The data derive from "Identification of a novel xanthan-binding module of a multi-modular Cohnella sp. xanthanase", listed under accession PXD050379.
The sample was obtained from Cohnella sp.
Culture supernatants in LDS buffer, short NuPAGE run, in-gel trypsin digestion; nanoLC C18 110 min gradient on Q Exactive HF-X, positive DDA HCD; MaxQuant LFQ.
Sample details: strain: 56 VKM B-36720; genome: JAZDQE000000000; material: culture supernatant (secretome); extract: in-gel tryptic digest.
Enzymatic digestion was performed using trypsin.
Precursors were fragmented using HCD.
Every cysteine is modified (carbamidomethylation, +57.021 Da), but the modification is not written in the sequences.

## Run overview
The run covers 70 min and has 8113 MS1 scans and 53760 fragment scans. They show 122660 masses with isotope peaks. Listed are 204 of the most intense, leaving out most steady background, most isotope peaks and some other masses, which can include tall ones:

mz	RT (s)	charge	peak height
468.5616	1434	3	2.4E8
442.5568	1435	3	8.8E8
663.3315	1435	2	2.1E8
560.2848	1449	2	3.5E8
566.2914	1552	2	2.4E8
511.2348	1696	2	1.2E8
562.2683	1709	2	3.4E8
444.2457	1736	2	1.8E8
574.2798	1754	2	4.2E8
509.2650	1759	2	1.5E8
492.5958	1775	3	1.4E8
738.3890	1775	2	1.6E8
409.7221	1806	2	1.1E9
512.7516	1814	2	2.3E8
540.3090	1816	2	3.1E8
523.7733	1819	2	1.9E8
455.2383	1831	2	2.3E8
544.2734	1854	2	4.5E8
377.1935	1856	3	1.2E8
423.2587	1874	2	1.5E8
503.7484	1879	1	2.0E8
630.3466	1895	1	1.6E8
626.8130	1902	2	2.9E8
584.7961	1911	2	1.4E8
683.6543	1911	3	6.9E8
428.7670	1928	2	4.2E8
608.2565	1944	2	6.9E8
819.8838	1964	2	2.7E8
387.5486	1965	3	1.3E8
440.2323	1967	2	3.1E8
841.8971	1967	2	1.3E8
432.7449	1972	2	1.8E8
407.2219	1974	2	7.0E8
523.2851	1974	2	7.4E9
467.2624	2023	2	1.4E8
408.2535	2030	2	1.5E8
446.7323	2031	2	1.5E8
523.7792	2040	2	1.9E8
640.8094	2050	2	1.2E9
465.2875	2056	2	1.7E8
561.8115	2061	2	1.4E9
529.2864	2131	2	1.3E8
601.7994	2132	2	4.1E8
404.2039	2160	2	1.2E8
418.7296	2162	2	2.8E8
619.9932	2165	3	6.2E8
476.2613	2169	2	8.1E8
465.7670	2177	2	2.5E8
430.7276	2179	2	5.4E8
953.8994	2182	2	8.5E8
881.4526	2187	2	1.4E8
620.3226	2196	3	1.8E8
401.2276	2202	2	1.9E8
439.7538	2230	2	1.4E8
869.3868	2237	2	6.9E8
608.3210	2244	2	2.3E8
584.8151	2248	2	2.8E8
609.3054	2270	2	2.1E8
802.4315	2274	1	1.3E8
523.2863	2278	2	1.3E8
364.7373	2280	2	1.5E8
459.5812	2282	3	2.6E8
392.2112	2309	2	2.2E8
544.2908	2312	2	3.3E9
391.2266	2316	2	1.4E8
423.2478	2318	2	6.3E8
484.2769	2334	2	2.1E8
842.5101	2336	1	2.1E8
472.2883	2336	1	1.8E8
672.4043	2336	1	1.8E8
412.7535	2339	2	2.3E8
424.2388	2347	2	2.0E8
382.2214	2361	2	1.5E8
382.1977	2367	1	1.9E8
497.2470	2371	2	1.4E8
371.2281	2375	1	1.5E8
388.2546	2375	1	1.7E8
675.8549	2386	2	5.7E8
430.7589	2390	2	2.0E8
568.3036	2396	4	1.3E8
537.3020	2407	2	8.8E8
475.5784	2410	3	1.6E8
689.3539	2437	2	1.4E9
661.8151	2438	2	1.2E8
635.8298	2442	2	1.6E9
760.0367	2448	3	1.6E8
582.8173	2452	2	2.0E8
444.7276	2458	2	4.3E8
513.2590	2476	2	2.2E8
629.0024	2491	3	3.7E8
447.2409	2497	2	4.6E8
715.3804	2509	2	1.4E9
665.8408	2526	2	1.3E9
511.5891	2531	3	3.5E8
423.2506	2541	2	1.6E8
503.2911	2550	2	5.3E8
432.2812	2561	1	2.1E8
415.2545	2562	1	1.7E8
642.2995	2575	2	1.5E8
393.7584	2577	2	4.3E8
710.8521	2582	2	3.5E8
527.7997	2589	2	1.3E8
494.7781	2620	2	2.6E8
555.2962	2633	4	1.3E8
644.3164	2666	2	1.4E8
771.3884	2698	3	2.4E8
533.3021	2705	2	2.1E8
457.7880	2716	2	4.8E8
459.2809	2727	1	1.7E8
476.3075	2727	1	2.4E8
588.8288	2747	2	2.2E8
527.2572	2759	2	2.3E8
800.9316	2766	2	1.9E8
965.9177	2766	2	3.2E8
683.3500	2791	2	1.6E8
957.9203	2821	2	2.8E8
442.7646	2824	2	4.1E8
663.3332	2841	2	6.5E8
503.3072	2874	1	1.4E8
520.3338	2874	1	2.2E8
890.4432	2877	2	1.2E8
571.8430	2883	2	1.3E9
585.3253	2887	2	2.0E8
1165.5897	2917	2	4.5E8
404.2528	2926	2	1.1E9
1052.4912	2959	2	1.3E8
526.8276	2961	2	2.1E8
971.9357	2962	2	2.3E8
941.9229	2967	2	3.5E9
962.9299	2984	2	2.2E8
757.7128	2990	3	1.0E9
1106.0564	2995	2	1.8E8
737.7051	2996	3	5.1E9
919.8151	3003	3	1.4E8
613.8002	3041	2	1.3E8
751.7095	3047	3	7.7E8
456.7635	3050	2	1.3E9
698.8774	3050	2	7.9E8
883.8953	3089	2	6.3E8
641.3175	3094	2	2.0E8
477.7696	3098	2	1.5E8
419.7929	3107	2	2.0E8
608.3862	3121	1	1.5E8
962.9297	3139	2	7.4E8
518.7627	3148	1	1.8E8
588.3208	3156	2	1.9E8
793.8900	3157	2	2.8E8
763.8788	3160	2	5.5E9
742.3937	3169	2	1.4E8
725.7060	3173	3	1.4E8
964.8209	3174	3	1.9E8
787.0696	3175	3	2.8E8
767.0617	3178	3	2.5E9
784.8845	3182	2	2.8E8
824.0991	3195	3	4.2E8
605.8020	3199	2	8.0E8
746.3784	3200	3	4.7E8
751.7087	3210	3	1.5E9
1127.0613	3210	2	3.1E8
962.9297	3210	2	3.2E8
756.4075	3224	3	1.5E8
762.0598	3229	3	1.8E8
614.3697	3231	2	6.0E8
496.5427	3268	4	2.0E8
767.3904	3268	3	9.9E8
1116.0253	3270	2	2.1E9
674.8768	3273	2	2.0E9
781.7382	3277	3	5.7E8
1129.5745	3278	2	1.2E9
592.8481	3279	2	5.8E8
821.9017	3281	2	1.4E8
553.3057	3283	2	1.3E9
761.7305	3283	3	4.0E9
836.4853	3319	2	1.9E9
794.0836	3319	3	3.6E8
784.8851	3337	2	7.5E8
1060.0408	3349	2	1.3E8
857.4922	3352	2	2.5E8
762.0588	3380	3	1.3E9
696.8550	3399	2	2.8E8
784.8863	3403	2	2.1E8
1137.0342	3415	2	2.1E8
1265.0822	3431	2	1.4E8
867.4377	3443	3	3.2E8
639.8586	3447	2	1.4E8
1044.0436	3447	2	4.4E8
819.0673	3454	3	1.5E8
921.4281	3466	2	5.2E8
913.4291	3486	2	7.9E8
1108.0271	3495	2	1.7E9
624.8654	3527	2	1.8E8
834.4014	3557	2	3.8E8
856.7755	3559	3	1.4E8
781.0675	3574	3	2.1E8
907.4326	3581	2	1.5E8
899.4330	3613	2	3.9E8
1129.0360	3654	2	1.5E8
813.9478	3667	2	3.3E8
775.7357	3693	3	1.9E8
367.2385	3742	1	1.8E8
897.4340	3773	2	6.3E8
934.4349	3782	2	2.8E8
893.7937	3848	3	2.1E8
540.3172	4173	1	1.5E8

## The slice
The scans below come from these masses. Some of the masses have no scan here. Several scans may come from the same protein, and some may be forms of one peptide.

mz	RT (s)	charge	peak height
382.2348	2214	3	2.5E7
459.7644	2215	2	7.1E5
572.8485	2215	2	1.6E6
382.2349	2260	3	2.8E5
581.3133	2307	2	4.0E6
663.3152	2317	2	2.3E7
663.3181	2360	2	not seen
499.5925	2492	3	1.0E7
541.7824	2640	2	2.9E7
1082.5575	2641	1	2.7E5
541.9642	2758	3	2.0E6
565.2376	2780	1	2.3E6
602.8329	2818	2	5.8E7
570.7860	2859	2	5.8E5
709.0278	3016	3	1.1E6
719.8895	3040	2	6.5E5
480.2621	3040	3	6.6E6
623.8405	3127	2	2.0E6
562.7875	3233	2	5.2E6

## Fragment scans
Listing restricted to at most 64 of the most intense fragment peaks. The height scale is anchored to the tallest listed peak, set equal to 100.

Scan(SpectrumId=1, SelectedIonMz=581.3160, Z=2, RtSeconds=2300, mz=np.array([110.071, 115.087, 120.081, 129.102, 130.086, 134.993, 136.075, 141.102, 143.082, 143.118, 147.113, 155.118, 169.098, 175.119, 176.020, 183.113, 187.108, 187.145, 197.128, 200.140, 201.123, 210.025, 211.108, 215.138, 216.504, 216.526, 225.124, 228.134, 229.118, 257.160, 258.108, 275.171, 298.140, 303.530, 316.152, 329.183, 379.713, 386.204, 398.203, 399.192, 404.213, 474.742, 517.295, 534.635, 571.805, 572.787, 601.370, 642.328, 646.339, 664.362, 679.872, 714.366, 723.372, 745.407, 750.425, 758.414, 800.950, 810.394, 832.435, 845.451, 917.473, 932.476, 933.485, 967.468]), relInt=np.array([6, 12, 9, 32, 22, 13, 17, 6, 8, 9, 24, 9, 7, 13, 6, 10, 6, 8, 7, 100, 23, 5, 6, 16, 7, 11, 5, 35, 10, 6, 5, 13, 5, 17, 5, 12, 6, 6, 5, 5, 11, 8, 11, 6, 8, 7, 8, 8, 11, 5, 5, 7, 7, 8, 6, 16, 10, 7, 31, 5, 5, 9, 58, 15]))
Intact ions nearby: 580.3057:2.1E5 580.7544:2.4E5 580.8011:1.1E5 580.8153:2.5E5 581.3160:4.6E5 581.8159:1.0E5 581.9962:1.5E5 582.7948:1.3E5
Annotated peaks: 147.113 -> y1 +K, 275.171 -> y2 +Q, 404.213 -> y3 +E, 517.295 -> y4 +I, 646.339 -> y5 +E, 745.407 -> y6 +V, 832.435 -> y7 +S, 933.485 -> y8 +T, 228.134 -> b2 +NL, 329.183 -> b3 +T, 129.102 -> y1-H2O, 130.086 -> y1-NH3, 257.160 -> y2-H2O, 386.204 -> y3-H2O, 211.108 -> b2-NH3, 398.203 -> b4-H2O, 399.192 -> b4-NH3, 200.140 -> a2, 571.805 -> p-H2O^2, 169.098 -> int SV-H2O, 187.108 -> int SV, 187.145 -> int LT-CO, 197.128 -> int LT-H2O, 201.123 -> int VE-CO, 215.138 -> int LT, 229.118 -> int VE, 258.108 -> int EQ, 298.140 -> int SVE-H2O, 316.152 -> int SVE
Assignment: NLTSVEIEQK picked at isotope +1 - high
From: Large ribosomal subunit protein uL29 (rpmC, A0ABT6T985, Cohnella hashimotonis)

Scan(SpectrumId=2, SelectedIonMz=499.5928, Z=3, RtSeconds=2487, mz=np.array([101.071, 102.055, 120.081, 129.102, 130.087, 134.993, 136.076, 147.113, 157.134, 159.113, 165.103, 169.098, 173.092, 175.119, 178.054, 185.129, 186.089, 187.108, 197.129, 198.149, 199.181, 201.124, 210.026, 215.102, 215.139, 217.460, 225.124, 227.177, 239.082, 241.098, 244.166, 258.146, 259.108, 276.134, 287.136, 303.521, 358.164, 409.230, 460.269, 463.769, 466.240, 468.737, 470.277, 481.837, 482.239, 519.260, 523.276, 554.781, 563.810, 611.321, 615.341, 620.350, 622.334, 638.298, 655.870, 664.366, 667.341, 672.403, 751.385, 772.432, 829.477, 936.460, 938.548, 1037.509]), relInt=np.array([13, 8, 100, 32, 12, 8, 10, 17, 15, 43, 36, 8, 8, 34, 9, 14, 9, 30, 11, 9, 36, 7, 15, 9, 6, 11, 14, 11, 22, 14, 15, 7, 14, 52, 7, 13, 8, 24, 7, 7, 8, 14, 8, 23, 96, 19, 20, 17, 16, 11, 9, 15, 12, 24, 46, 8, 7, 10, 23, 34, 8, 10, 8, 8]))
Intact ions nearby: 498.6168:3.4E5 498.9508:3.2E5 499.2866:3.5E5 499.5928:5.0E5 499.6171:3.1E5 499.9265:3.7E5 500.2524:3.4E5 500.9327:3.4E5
Annotated peaks: 175.119 -> y1 +R, 409.230 -> y3 +PH, 523.276 -> y4 +N, 638.298 -> y5 +D, 751.385 -> y6 +L, 936.460 -> y8 +GQ, 468.737 -> y8^2, 1037.509 -> y9 +T, 519.260 -> y9^2, 554.781 -> y10^2 +A, 611.321 -> y11^2 +L, 276.134 -> b2 +FQ, 259.108 -> b2-NH3, 287.136 -> int TGQ, 101.071 -> imm Q, 120.081 -> imm F
Assignment: FQLATGQLDNPHR - high
From: Large ribosomal subunit protein uL29 (rpmC, A0ABT6T985, Cohnella hashimotonis)

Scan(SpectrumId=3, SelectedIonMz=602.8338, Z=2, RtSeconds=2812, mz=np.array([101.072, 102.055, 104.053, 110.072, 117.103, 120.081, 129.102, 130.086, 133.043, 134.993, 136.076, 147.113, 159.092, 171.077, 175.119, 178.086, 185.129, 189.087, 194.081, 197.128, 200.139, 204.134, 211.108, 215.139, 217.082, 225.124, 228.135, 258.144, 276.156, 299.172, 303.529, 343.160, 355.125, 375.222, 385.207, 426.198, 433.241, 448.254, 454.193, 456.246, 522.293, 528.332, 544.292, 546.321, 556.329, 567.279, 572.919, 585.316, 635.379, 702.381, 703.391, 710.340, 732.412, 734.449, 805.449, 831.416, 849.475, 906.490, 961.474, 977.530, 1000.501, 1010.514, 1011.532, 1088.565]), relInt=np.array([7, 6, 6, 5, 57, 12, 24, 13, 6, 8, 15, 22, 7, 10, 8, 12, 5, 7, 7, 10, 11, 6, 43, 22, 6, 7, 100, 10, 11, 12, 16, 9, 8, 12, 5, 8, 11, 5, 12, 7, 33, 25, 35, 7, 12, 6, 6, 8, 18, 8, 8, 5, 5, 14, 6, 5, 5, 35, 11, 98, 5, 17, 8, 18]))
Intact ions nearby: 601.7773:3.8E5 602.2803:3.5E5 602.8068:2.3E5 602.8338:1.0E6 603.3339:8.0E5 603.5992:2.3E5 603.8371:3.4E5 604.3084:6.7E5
Annotated peaks: 147.113 -> y1 +K, 276.156 -> y2 +E, 375.222 -> y3 +V, 522.293 -> y4 +F, 635.379 -> y5 +I, 734.449 -> y6 +V, 849.475 -> y7 +D, 906.490 -> y8 +G, 977.530 -> y9 +A, 228.135 -> b2 +VQ, 299.172 -> b3 +A, 129.102 -> y1-H2O, 130.086 -> y1-NH3, 258.144 -> y2-H2O, 1088.565 -> y10-NH3, 544.292 -> y10-H2O^2, 211.108 -> b2-NH3, 454.193 -> b5-NH3, 200.139 -> a2, 343.160 -> int AGDV, 385.207 -> int GDVI, 101.072 -> imm Q, 102.055 -> imm E, 120.081 -> imm F
Assignment: VQAGDVIFVEK - high
From: Large ribosomal subunit protein bL21 (rplU, A0ABT6TDL0, Cohnella hashimotonis)

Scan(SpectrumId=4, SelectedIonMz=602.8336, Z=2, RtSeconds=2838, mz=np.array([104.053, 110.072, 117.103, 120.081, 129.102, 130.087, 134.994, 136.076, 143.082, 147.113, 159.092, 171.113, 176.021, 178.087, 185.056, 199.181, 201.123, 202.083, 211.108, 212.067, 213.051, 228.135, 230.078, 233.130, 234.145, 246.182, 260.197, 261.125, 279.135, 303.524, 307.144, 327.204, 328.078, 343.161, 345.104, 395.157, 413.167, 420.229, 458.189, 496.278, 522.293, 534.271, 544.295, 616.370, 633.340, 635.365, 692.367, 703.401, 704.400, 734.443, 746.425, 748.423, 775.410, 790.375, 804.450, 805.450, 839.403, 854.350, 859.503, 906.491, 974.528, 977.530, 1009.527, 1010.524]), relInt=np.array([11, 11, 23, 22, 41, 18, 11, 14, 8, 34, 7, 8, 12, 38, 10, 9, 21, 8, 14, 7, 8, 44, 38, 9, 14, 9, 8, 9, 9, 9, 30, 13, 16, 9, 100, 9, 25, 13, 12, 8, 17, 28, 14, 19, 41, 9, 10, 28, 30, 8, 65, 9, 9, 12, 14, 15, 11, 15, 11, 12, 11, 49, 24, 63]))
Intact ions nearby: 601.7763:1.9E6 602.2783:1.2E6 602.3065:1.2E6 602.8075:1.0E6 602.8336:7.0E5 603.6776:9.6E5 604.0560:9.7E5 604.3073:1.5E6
The same precursor as scan 3 and at about the same time. Shared peaks include that scan's b2, y1, y4, y6, y8 and y9.
Annotated peaks: 147.113 -> y1 +K, 522.293 -> y4 +FVE, 734.443 -> y6 +VI, 906.491 -> y8 +GD, 977.530 -> y9 +A, 228.135 -> b2 +VQ, 129.102 -> y1-H2O, 130.087 -> y1-NH3, 544.295 -> y10-H2O^2, 211.108 -> b2-NH3, 120.081 -> imm F
Assignment: VQAGDVIFVEK - high
From: Large ribosomal subunit protein bL21 (rplU, A0ABT6TDL0, Cohnella hashimotonis)

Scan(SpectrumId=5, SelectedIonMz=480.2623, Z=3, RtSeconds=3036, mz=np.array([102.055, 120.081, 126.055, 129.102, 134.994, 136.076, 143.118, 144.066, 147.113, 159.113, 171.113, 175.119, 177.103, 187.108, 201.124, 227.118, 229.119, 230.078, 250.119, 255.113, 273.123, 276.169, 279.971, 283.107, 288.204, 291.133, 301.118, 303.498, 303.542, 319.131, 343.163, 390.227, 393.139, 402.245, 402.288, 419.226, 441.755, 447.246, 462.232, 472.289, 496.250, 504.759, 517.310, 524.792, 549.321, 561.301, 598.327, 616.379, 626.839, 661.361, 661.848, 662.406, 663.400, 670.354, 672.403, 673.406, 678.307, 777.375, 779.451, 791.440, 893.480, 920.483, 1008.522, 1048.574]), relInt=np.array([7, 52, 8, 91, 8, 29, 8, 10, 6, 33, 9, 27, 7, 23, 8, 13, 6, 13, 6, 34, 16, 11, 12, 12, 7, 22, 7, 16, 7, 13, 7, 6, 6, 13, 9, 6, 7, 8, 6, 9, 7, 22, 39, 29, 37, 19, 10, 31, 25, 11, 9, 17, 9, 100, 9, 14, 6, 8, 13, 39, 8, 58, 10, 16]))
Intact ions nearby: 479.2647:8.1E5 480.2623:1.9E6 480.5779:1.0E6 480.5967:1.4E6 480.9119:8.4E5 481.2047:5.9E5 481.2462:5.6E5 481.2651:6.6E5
Annotated peaks: 175.119 -> y1 +R, 288.204 -> y2 +L, 402.245 -> y3 +N, 549.321 -> y4 +F, 662.406 -> y5 +L, 791.440 -> y6 +E, 920.483 -> y7 +E, 1048.574 -> y8 +K, 524.792 -> y8^2, 598.327 -> y9^2 +F, 626.839 -> y10^2 +G, 670.354 -> y11^2 +S, 187.108 -> b2 +VS, 777.375 -> b7, 661.848 -> y11-NH3^2, 159.113 -> a2, 276.169 -> int FK, 462.232 -> int GFKE, 102.055 -> imm E, 120.081 -> imm F
Assignment: VSGFKEELFNLR - high
From: Large ribosomal subunit protein uL29 (rpmC, A0ABT6T985, Cohnella hashimotonis)

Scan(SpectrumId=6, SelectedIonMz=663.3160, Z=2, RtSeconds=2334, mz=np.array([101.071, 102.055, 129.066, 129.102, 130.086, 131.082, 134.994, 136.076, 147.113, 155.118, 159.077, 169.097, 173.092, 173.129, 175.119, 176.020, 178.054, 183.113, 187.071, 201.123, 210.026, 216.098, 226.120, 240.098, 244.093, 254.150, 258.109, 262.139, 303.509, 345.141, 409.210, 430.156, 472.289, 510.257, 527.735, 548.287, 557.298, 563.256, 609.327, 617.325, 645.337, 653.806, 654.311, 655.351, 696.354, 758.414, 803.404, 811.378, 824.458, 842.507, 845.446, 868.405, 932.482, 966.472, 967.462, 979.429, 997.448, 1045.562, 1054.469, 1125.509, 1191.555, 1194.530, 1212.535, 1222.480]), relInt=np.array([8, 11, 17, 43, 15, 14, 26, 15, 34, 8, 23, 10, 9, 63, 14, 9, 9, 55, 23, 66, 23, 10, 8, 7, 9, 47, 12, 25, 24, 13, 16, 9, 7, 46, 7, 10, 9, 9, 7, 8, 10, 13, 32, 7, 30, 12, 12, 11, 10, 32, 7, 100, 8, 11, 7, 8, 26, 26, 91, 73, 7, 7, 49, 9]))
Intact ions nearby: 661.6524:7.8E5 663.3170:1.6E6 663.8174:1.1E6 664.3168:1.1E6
Annotated peaks: 147.113 -> y1 +K, 262.139 -> y2 +D, 409.210 -> y3 +F, 510.257 -> y4 +T, 609.327 -> y5 +V, 696.354 -> y6 +S, 811.378 -> y7 +D, 868.405 -> y8 +G, 997.448 -> y9 +E, 1054.469 -> y10 +G, 527.735 -> y10^2, 1125.509 -> y11 +A, 563.256 -> y11^2, 1212.535 -> y12 +S, 201.123 -> b2 +LS, 129.102 -> y1-H2O, 130.086 -> y1-NH3, 979.429 -> y9-H2O, 1194.530 -> y12-H2O, 183.113 -> b2-H2O, 254.150 -> b3-H2O, 173.129 -> a2, 654.311 -> p-H2O^2, 101.071 -> int AG-CO, 129.066 -> int AG, 131.082 -> int SA-CO, 159.077 -> int SA, 187.071 -> int GE, 216.098 -> int SAG, 240.098 -> int AGE-H2O, 244.093 -> int GEG, 258.109 -> int AGE, 345.141 -> int SAGE, 102.055 -> imm E
Assignment: LSAGEGDSVTFDK - high
From: Large ribosomal subunit protein bL21 (rplU, A0ABT6TDL0, Cohnella hashimotonis)

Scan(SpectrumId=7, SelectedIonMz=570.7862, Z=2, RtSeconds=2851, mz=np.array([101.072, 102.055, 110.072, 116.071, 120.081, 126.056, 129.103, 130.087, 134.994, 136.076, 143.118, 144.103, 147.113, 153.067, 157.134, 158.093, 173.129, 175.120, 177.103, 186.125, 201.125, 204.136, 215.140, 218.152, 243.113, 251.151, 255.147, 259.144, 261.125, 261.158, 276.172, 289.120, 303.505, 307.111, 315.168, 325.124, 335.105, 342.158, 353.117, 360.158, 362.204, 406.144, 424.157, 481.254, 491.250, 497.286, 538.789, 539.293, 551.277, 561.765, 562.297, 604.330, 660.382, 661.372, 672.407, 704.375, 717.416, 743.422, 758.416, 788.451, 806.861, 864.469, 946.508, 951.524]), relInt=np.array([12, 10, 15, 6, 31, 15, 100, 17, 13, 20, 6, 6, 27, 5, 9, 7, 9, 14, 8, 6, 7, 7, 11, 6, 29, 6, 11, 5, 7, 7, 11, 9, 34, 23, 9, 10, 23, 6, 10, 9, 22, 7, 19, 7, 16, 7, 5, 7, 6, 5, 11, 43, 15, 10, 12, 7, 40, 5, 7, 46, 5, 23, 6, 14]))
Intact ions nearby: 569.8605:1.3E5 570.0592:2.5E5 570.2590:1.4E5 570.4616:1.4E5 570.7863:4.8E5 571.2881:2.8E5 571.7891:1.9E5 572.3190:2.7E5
Annotated peaks: 147.113 -> y1 +K, 204.136 -> y2 +G, 261.158 -> y3 +G, 362.204 -> y4 +T, 491.250 -> y5 +E, 604.330 -> y6 +I, 717.416 -> y7 +I, 788.451 -> y8 +A, 951.524 -> y9 +Y, 353.117 -> b2 +(ac)-M(ox)Y, 424.157 -> b3 +A, 129.103 -> y1-H2O, 130.087 -> y1-NH3, 186.125 -> y2-H2O, 289.120 -> b2-CH4SO, 335.105 -> b2-H2O, 360.158 -> b3-CH4SO, 406.144 -> b3-H2O, 325.124 -> a2, 538.789 -> p-CH4SO^2, 102.055 -> imm E, 136.076 -> imm Y
Assignment: (ac)-M(ox)YAIIETGGK - high
From: Large ribosomal subunit protein bL21 (rplU, A0ABT6TDL0, Cohnella hashimotonis)

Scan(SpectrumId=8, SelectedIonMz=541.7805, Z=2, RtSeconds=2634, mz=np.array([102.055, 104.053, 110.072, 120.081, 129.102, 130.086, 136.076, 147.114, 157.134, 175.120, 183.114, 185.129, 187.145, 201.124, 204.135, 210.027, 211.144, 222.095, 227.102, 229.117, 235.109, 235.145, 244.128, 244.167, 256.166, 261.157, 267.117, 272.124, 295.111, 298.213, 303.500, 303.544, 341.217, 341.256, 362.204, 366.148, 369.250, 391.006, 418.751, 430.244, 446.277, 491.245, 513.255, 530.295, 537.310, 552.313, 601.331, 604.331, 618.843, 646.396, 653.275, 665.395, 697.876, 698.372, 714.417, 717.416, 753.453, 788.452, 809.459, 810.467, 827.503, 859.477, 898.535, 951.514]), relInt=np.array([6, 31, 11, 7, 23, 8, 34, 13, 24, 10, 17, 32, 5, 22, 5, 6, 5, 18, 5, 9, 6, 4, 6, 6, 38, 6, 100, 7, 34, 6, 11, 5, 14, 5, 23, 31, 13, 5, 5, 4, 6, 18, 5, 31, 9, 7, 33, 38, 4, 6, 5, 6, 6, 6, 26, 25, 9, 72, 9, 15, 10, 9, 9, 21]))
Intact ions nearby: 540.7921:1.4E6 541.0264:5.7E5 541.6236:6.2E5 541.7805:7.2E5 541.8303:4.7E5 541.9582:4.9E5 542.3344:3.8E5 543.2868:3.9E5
Compared with scan 7, this peptide measures about 58.01 Da lighter. Recurring here: that scan's y2, y3, y4, y5, y6, y7, y8 and y9. Moved by the same mass: that scan's b2 to 295.111, b3 to 366.148.
Annotated peaks: 147.114 -> y1 +K, 204.135 -> y2 +G, 261.157 -> y3 +G, 362.204 -> y4 +T, 491.245 -> y5 +E, 604.331 -> y6 +I, 717.416 -> y7 +I, 788.452 -> y8 +A, 951.514 -> y9 +Y, 295.111 -> b2 +MY, 366.148 -> b3 +A, 129.102 -> y1-H2O, 130.086 -> y1-NH3, 244.128 -> y3-NH3, 267.117 -> a2, 157.134 -> int AI-CO, 185.129 -> int AI, 235.109 -> int YA, 298.213 -> int AII, 102.055 -> imm E, 104.053 -> imm M, 136.076 -> imm Y
Assignment: MYAIIETGGK - high
From: Large ribosomal subunit protein bL21 (rplU, A0ABT6TDL0, Cohnella hashimotonis)

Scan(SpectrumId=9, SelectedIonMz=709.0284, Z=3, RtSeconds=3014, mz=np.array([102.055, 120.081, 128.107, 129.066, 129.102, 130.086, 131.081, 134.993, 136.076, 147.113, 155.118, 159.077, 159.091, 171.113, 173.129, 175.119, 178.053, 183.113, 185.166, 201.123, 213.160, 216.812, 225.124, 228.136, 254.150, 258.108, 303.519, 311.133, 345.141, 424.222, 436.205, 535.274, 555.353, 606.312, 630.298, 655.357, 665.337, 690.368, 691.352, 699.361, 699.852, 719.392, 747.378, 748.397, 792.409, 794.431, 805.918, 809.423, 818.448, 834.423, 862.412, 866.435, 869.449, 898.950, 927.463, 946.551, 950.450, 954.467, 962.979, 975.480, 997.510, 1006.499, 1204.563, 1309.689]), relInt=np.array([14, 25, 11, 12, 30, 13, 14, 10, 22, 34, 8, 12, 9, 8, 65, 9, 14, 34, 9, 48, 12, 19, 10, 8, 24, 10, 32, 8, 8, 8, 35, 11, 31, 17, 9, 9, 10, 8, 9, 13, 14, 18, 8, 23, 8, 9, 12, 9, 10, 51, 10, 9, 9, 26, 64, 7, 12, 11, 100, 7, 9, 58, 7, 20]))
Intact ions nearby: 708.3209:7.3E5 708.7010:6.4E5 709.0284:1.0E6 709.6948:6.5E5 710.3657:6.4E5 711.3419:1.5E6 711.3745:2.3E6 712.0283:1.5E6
Against scan 6, this peptide measures about 799.45 Da heavier. Recurring here: that scan's b2 and y1. Moved by the same mass, divided by the ion's charge: scan 6's y4 to 1309.689 (y12 here), y10^2 to 927.463 (y18^2 here), y11^2 to 962.979 (y19^2 here).
Annotated peaks: 147.113 -> y1 +K, 436.205 -> y4 +SSD, 535.274 -> y5 +V, 606.312 -> y6 +A, 719.392 -> y7 +L, 818.448 -> y8 +V, 946.551 -> y9 +K, 1309.689 -> y12 +TFD, 655.357 -> y12^2, 748.397 -> y14^2 +SV, 805.918 -> y15^2 +D, 834.423 -> y16^2 +G, 898.950 -> y17^2 +E, 927.463 -> y18^2 +G, 962.979 -> y19^2 +A, 1006.499 -> y20^2 +S, 201.123 -> b2 +LS, 129.102 -> y1-H2O, 130.086 -> y1-NH3, 954.467 -> y19-NH3^2, 183.113 -> b2-H2O, 254.150 -> b3-H2O, 173.129 -> a2, 129.066 -> int AG, 131.081 -> int SA-CO, 159.077 -> int SA, 171.113 -> int AV, 185.166 -> int VL-CO, 213.160 -> int VL, 258.108 -> int AGE, 345.141 -> int SAGE, 102.055 -> imm E, 120.081 -> imm F
Assignment: LSAGEGDSVTFDKVLAVSSDK - high
From: Large ribosomal subunit protein bL21 (rplU, A0ABT6TDL0, Cohnella hashimotonis)

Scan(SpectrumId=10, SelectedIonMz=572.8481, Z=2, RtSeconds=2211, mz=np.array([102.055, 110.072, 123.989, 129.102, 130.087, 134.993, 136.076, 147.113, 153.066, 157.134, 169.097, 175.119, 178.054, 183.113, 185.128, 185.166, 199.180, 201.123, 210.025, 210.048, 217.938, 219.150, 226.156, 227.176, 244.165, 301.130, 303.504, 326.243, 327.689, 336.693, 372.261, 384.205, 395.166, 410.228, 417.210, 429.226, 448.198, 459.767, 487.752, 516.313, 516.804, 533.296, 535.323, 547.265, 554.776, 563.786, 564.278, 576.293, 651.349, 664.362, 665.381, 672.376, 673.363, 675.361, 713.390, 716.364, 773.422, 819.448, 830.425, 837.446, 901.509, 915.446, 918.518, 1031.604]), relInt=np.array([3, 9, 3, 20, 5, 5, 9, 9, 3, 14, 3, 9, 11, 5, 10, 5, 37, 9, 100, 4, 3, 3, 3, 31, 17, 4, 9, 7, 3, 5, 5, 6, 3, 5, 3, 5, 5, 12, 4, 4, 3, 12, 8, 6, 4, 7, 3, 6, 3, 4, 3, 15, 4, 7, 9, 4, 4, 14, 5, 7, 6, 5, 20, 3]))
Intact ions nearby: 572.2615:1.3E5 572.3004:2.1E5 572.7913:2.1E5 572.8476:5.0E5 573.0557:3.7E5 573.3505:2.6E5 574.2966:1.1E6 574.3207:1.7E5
Annotated peaks: 147.113 -> y1 +K, 244.165 -> y2 +P, 372.261 -> y3 +K, 535.323 -> y4 +Y, 672.376 -> y5 +H, 336.693 -> y5^2, 819.448 -> y6 +F, 410.228 -> y6^2, 918.518 -> y7 +V, 459.767 -> y7^2, 1031.604 -> y8 +I, 516.313 -> y8^2, 227.176 -> b2 +II, 326.243 -> b3 +V, 773.422 -> b6 +FHY, 129.102 -> y1-H2O, 130.087 -> y1-NH3, 226.156 -> y2-H2O, 199.180 -> a2, 384.205 -> int VFH, 429.226 -> int HYK, 448.198 -> int FHY, 547.265 -> int VFHY, 576.293 -> int FHYK, 110.072 -> imm H, 136.076 -> imm Y
Assignment: IIVFHYKPK - high
From: Large ribosomal subunit protein bL21 (rplU, A0ABT6TDL0, Cohnella hashimotonis)

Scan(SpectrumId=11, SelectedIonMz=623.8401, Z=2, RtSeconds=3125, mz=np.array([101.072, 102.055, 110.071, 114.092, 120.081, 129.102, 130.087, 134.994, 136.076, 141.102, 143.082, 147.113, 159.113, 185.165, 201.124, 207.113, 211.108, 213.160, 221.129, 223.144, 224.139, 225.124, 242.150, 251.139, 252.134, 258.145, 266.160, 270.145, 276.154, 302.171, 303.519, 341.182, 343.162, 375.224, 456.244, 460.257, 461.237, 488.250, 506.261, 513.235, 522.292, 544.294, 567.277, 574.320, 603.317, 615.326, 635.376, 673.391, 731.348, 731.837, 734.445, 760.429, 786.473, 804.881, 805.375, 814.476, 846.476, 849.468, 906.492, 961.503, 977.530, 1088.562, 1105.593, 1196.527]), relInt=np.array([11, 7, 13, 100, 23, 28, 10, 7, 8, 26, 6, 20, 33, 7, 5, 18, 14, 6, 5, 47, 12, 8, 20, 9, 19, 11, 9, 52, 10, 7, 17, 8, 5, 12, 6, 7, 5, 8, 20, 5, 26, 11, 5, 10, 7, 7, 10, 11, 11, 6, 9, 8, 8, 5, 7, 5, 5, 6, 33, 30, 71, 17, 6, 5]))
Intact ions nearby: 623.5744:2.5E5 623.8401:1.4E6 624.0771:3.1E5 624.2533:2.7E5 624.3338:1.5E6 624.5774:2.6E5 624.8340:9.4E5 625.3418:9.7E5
Against scan 3, this peptide measures about 42.01 Da heavier. Shared peaks include that scan's y2, y3, y4, y5, y6, y7, y8 and y9. Moved by the same mass: scan 3's b2 to 270.145, b3 to 341.182.
Annotated peaks: 147.113 -> y1 +K, 276.154 -> y2 +E, 375.224 -> y3 +V, 522.292 -> y4 +F, 635.376 -> y5 +I, 734.445 -> y6 +V, 849.468 -> y7 +D, 906.492 -> y8 +G, 977.530 -> y9 +A, 1105.593 -> y10 +Q, 270.145 -> b2 +(ac)-VQ, 341.182 -> b3 +A, 513.235 -> b5 +GD, 129.102 -> y1-H2O, 130.087 -> y1-NH3, 258.145 -> y2-H2O, 1088.562 -> y10-NH3, 544.294 -> y10-H2O^2, 252.134 -> b2-H2O, 114.092 -> a1, 242.150 -> a2, 615.326 -> p-NH3^2, 185.165 -> int VI-CO, 213.160 -> int VI, 343.162 -> int AGDV, 101.072 -> imm Q, 102.055 -> imm E, 120.081 -> imm F
Assignment: (ac)-VQAGDVIFVEK - fairly high
From: Large ribosomal subunit protein bL21 (rplU, A0ABT6TDL0, Cohnella hashimotonis)

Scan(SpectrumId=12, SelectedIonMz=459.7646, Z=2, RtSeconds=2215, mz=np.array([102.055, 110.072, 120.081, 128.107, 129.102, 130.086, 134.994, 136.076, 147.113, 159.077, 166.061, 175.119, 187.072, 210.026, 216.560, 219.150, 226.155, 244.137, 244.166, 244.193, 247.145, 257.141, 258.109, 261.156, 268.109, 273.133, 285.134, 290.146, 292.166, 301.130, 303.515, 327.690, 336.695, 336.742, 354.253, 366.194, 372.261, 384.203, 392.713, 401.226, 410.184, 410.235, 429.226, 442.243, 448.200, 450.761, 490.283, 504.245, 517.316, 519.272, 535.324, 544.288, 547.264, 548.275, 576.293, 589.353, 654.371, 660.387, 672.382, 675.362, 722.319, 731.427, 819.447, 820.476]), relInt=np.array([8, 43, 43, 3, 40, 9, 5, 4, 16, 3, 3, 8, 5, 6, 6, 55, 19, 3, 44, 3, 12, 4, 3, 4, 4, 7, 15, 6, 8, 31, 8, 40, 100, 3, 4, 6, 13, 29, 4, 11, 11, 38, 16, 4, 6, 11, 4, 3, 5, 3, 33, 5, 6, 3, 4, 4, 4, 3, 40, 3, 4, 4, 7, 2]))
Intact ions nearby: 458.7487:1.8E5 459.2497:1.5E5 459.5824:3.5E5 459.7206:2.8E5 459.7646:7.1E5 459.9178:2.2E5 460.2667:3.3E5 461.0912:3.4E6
Against scan 10, this peptide measures about 226.17 Da lighter. The two peak together, so the shorter may have broken off the longer in the ion source. The peaks in common include that scan's y1, y2, y3, y4, y5, y5^2 and y6. Shifted by that mass: scan 10's b6 to 547.264 (b4 here).
Annotated peaks: 147.113 -> y1 +K, 244.166 -> y2 +P, 372.261 -> y3 +K, 535.324 -> y4 +Y, 672.382 -> y5 +H, 336.695 -> y5^2, 819.447 -> y6 +F, 247.145 -> b2 +VF, 384.203 -> b3 +H, 547.264 -> b4 +Y, 675.362 -> b5 +K, 129.102 -> y1-H2O, 130.086 -> y1-NH3, 226.155 -> y2-H2O, 354.253 -> y3-H2O, 517.316 -> y4-H2O, 366.194 -> b3-H2O, 219.150 -> a2, 519.272 -> a4, 450.761 -> p-H2O^2, 257.141 -> int FH-CO, 273.133 -> int HY-CO, 285.134 -> int FH, 292.166 -> int YK, 301.130 -> int HY, 429.226 -> int HYK, 448.200 -> int FHY, 576.293 -> int FHYK, 110.072 -> imm H, 120.081 -> imm F, 136.076 -> imm Y
Assignment: VFHYKPK - high
From: Large ribosomal subunit protein bL21 (rplU, A0ABT6TDL0, Cohnella hashimotonis)

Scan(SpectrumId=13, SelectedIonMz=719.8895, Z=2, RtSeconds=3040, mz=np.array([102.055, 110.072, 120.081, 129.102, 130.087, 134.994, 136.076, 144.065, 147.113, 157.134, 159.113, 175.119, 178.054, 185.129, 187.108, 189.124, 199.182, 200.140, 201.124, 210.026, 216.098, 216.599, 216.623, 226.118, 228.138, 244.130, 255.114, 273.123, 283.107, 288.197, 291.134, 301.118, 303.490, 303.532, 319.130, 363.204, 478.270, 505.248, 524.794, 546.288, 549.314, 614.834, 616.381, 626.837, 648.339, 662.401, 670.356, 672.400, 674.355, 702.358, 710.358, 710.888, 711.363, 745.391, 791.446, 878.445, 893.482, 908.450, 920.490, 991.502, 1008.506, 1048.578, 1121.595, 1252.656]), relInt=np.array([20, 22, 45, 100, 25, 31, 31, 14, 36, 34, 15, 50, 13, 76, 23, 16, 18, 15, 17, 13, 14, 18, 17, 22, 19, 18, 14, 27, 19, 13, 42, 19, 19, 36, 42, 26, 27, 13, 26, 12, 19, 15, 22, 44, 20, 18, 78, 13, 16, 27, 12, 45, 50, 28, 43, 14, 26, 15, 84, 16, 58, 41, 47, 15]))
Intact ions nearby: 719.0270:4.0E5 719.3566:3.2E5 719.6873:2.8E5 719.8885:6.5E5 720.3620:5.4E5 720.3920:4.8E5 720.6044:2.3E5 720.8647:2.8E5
The same neutral mass as scan 5, at another charge and at about the same time. Recurring here: that scan's y4, y5, y6, y7, y8, y8^2, y10^2 and y11^2.
Annotated peaks: 175.119 -> y1 +R, 549.314 -> y4 +FNL, 662.401 -> y5 +L, 791.446 -> y6 +E, 920.490 -> y7 +E, 1048.578 -> y8 +K, 524.794 -> y8^2, 1252.656 -> y10 +GF, 626.837 -> y10^2, 670.356 -> y11^2 +S, 187.108 -> b2 +VS, 244.130 -> b3 +G, 648.339 -> b6 +FKE, 226.118 -> b3-H2O, 159.113 -> a2, 710.888 -> p-H2O^2, 102.055 -> imm E, 120.081 -> imm F
Assignment: VSGFKEELFNLR - high
From: Large ribosomal subunit protein uL29 (rpmC, A0ABT6T985, Cohnella hashimotonis)

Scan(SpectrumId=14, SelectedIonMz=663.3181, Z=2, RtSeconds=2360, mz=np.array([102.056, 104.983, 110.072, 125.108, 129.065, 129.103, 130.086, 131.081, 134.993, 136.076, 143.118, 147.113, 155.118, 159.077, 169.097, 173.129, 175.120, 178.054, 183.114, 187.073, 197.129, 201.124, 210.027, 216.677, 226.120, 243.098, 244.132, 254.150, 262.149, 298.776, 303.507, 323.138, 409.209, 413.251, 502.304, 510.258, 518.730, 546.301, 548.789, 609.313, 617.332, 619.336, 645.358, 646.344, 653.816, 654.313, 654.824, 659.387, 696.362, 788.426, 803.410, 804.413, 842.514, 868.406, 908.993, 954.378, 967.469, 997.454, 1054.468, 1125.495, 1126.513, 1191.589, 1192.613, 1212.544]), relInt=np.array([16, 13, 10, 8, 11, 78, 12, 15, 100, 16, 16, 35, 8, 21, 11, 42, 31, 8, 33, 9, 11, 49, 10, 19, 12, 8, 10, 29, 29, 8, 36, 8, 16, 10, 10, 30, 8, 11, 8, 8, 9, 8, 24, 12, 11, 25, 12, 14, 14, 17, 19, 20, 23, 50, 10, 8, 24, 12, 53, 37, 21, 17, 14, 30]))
The same precursor as scan 6 and at about the same time. Recurring here: that scan's y3, y4, y6, y8, y9, y10, y11 and y12.
Annotated peaks: 147.113 -> y1 +K, 409.209 -> y3 +FD, 510.258 -> y4 +T, 696.362 -> y6 +SV, 868.406 -> y8 +GD, 997.454 -> y9 +E, 1054.468 -> y10 +G, 1125.495 -> y11 +A, 1212.544 -> y12 +S, 201.124 -> b2 +LS, 129.103 -> y1-H2O, 130.086 -> y1-NH3, 244.132 -> y2-H2O, 518.730 -> y10-H2O^2, 183.114 -> b2-H2O, 254.150 -> b3-H2O, 173.129 -> a2, 654.313 -> p-H2O^2, 102.056 -> imm E
Assignment: LSAGEGDSVTFDK - high
From: Large ribosomal subunit protein bL21 (rplU, A0ABT6TDL0, Cohnella hashimotonis)

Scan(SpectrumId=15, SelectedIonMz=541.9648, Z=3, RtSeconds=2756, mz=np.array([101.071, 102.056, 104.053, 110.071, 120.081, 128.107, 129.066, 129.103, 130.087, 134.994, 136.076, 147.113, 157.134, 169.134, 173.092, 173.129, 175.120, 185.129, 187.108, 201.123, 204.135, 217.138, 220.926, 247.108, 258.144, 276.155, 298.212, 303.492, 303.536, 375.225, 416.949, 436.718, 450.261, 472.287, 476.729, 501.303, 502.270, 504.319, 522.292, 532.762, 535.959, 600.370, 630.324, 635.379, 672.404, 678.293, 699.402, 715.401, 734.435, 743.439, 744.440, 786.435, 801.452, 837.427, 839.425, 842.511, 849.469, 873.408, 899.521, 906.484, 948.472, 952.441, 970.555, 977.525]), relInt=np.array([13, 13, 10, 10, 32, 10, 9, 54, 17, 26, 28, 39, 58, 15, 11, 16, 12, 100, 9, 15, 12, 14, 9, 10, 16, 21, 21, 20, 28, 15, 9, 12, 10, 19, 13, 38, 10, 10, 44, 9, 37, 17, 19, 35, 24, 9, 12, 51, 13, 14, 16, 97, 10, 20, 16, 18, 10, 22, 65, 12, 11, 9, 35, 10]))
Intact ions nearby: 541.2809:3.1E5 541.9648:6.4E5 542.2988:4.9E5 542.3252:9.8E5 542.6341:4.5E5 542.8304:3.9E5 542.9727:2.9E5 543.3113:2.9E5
Relative to scan 3, the neutral mass is about 419.22 Da heavier. Shared peaks include that scan's y2, y3, y4, y5, y6, y7, y8 and y9.
Annotated peaks: 147.113 -> y1 +K, 276.155 -> y2 +E, 375.225 -> y3 +V, 522.292 -> y4 +F, 635.379 -> y5 +I, 734.435 -> y6 +V, 849.469 -> y7 +D, 906.484 -> y8 +G, 977.525 -> y9 +A, 129.103 -> y1-H2O, 130.087 -> y1-NH3, 258.144 -> y2-H2O, 502.270 -> b4-NH3, 630.324 -> b5-NH3, 873.408 -> b8-NH3, 436.718 -> b8-H2O^2, 101.071 -> a1, 535.959 -> p-H2O^3, 102.056 -> imm E, 120.081 -> imm F, 136.076 -> imm Y
Assignment: QYKVQAGDVIFVEK - high
From: Large ribosomal subunit protein bL21 (rplU, A0ABT6TDL0, Cohnella hashimotonis)

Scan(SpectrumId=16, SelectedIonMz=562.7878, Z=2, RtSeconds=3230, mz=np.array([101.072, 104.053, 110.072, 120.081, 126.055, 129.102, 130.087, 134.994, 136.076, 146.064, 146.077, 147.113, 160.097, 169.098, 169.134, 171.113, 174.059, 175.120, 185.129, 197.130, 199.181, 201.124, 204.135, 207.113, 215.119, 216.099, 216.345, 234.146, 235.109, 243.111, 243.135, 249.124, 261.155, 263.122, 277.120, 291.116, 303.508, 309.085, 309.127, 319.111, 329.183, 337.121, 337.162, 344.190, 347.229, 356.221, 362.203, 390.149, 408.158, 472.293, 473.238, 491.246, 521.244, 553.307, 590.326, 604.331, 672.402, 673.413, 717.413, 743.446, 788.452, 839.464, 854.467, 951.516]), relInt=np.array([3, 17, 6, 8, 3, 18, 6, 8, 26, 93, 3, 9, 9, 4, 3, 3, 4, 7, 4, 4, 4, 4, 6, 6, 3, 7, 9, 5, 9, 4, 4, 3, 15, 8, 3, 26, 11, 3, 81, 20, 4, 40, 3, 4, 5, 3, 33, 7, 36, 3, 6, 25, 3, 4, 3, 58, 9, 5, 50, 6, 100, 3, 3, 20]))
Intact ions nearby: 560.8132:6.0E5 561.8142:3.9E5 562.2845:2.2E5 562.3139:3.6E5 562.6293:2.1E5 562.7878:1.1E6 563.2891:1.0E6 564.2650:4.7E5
Against scan 7, this peptide measures about 16.00 Da lighter. Shared peaks include scan 7's y2, y3, y4, y5, y6, y7, y8 and y9. Shifted by that mass: that scan's b2 to 337.121, b3 to 408.158.
Annotated peaks: 147.113 -> y1 +K, 204.135 -> y2 +G, 261.155 -> y3 +G, 362.203 -> y4 +T, 491.246 -> y5 +E, 604.331 -> y6 +I, 717.413 -> y7 +I, 788.452 -> y8 +A, 951.516 -> y9 +Y, 174.059 -> b1 +(ac)-M, 337.121 -> b2 +Y, 408.158 -> b3 +A, 521.244 -> b4 +I, 129.102 -> y1-H2O, 130.087 -> y1-NH3, 344.190 -> y4-H2O, 473.238 -> y5-H2O, 319.111 -> b2-H2O, 390.149 -> b3-H2O, 146.064 -> a1, 309.127 -> a2, 185.129 -> int AI, 207.113 -> int YA-CO, 216.099 -> int TGG, 235.109 -> int YA, 243.135 -> int IE, 356.221 -> int IIE, 104.053 -> imm M, 136.076 -> imm Y
Assignment: (ac)-MYAIIETGGK - high
From: Large ribosomal subunit protein bL21 (rplU, A0ABT6TDL0, Cohnella hashimotonis)

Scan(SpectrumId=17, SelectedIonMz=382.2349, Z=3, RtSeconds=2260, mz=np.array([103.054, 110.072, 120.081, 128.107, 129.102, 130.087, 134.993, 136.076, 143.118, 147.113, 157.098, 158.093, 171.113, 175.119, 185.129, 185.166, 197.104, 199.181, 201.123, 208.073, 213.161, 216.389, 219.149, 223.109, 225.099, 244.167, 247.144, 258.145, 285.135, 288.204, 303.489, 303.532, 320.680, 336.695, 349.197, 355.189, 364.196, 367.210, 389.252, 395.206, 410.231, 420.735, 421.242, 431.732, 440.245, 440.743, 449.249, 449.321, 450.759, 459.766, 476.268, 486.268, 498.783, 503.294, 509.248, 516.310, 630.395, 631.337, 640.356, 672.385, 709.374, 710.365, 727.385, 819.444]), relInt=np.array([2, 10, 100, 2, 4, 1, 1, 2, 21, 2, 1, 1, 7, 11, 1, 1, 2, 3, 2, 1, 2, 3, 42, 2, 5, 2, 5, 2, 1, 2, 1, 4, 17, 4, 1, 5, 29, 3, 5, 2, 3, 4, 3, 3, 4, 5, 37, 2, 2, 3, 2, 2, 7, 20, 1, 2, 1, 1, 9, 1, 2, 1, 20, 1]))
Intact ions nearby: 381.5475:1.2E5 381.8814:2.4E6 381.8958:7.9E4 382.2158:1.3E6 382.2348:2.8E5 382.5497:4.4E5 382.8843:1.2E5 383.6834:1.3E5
Same neutral mass as scan 10, at another charge. Shared peaks include scan 10's y1, y2, y5, y5^2, y6, y6^2, y7^2 and y8^2.
Annotated peaks: 147.113 -> y1 +K, 244.167 -> y2 +P, 672.385 -> y5 +HYK, 336.695 -> y5^2, 819.444 -> y6 +F, 410.231 -> y6^2, 459.766 -> y7^2 +V, 516.310 -> y8^2 +I, 129.102 -> y1-H2O, 130.087 -> y1-NH3, 199.181 -> a2, 110.072 -> imm H, 120.081 -> imm F, 136.076 -> imm Y
Assignment: IIVFHYKPK - high
From: Large ribosomal subunit protein bL21 (rplU, A0ABT6TDL0, Cohnella hashimotonis)

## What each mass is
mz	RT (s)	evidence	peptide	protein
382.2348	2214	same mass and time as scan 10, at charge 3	IIVFHYKPK	rplU
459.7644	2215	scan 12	VFHYKPK	rplU
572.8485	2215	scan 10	IIVFHYKPK	rplU
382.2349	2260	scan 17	IIVFHYKPK	rplU
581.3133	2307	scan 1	NLTSVEIEQK picked at isotope +1	rpmC
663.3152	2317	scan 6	LSAGEGDSVTFDK	rplU
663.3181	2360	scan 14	LSAGEGDSVTFDK	rplU
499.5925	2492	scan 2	FQLATGQLDNPHR	rpmC
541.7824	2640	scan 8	MYAIIETGGK	rplU
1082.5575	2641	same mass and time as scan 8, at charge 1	MYAIIETGGK	rplU
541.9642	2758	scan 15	QYKVQAGDVIFVEK	rplU
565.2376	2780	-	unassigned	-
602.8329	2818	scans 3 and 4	VQAGDVIFVEK	rplU
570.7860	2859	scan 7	(ac)-M(ox)YAIIETGGK	rplU
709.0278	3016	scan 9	LSAGEGDSVTFDKVLAVSSDK	rplU
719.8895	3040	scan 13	VSGFKEELFNLR	rpmC
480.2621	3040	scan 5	VSGFKEELFNLR	rpmC
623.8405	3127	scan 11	(ac)-VQAGDVIFVEK	rplU
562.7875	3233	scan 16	(ac)-MYAIIETGGK	rplU

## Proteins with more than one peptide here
- Scans 1, 2, 5 and 13: 3 peptides of Large ribosomal subunit protein uL29 (rpmC, A0ABT6T985, Cohnella hashimotonis). These scans cover residues 8-42 of its 66 residues.
- Scans 3, 4, 6, 7, 8, 9, 10, 11, 12, 14, 15, 16 and 17: 7 peptides of Large ribosomal subunit protein bL21 (rplU, A0ABT6TDL0, Cohnella hashimotonis). These scans cover residues 1-45 and 72-80 of its 103 residues.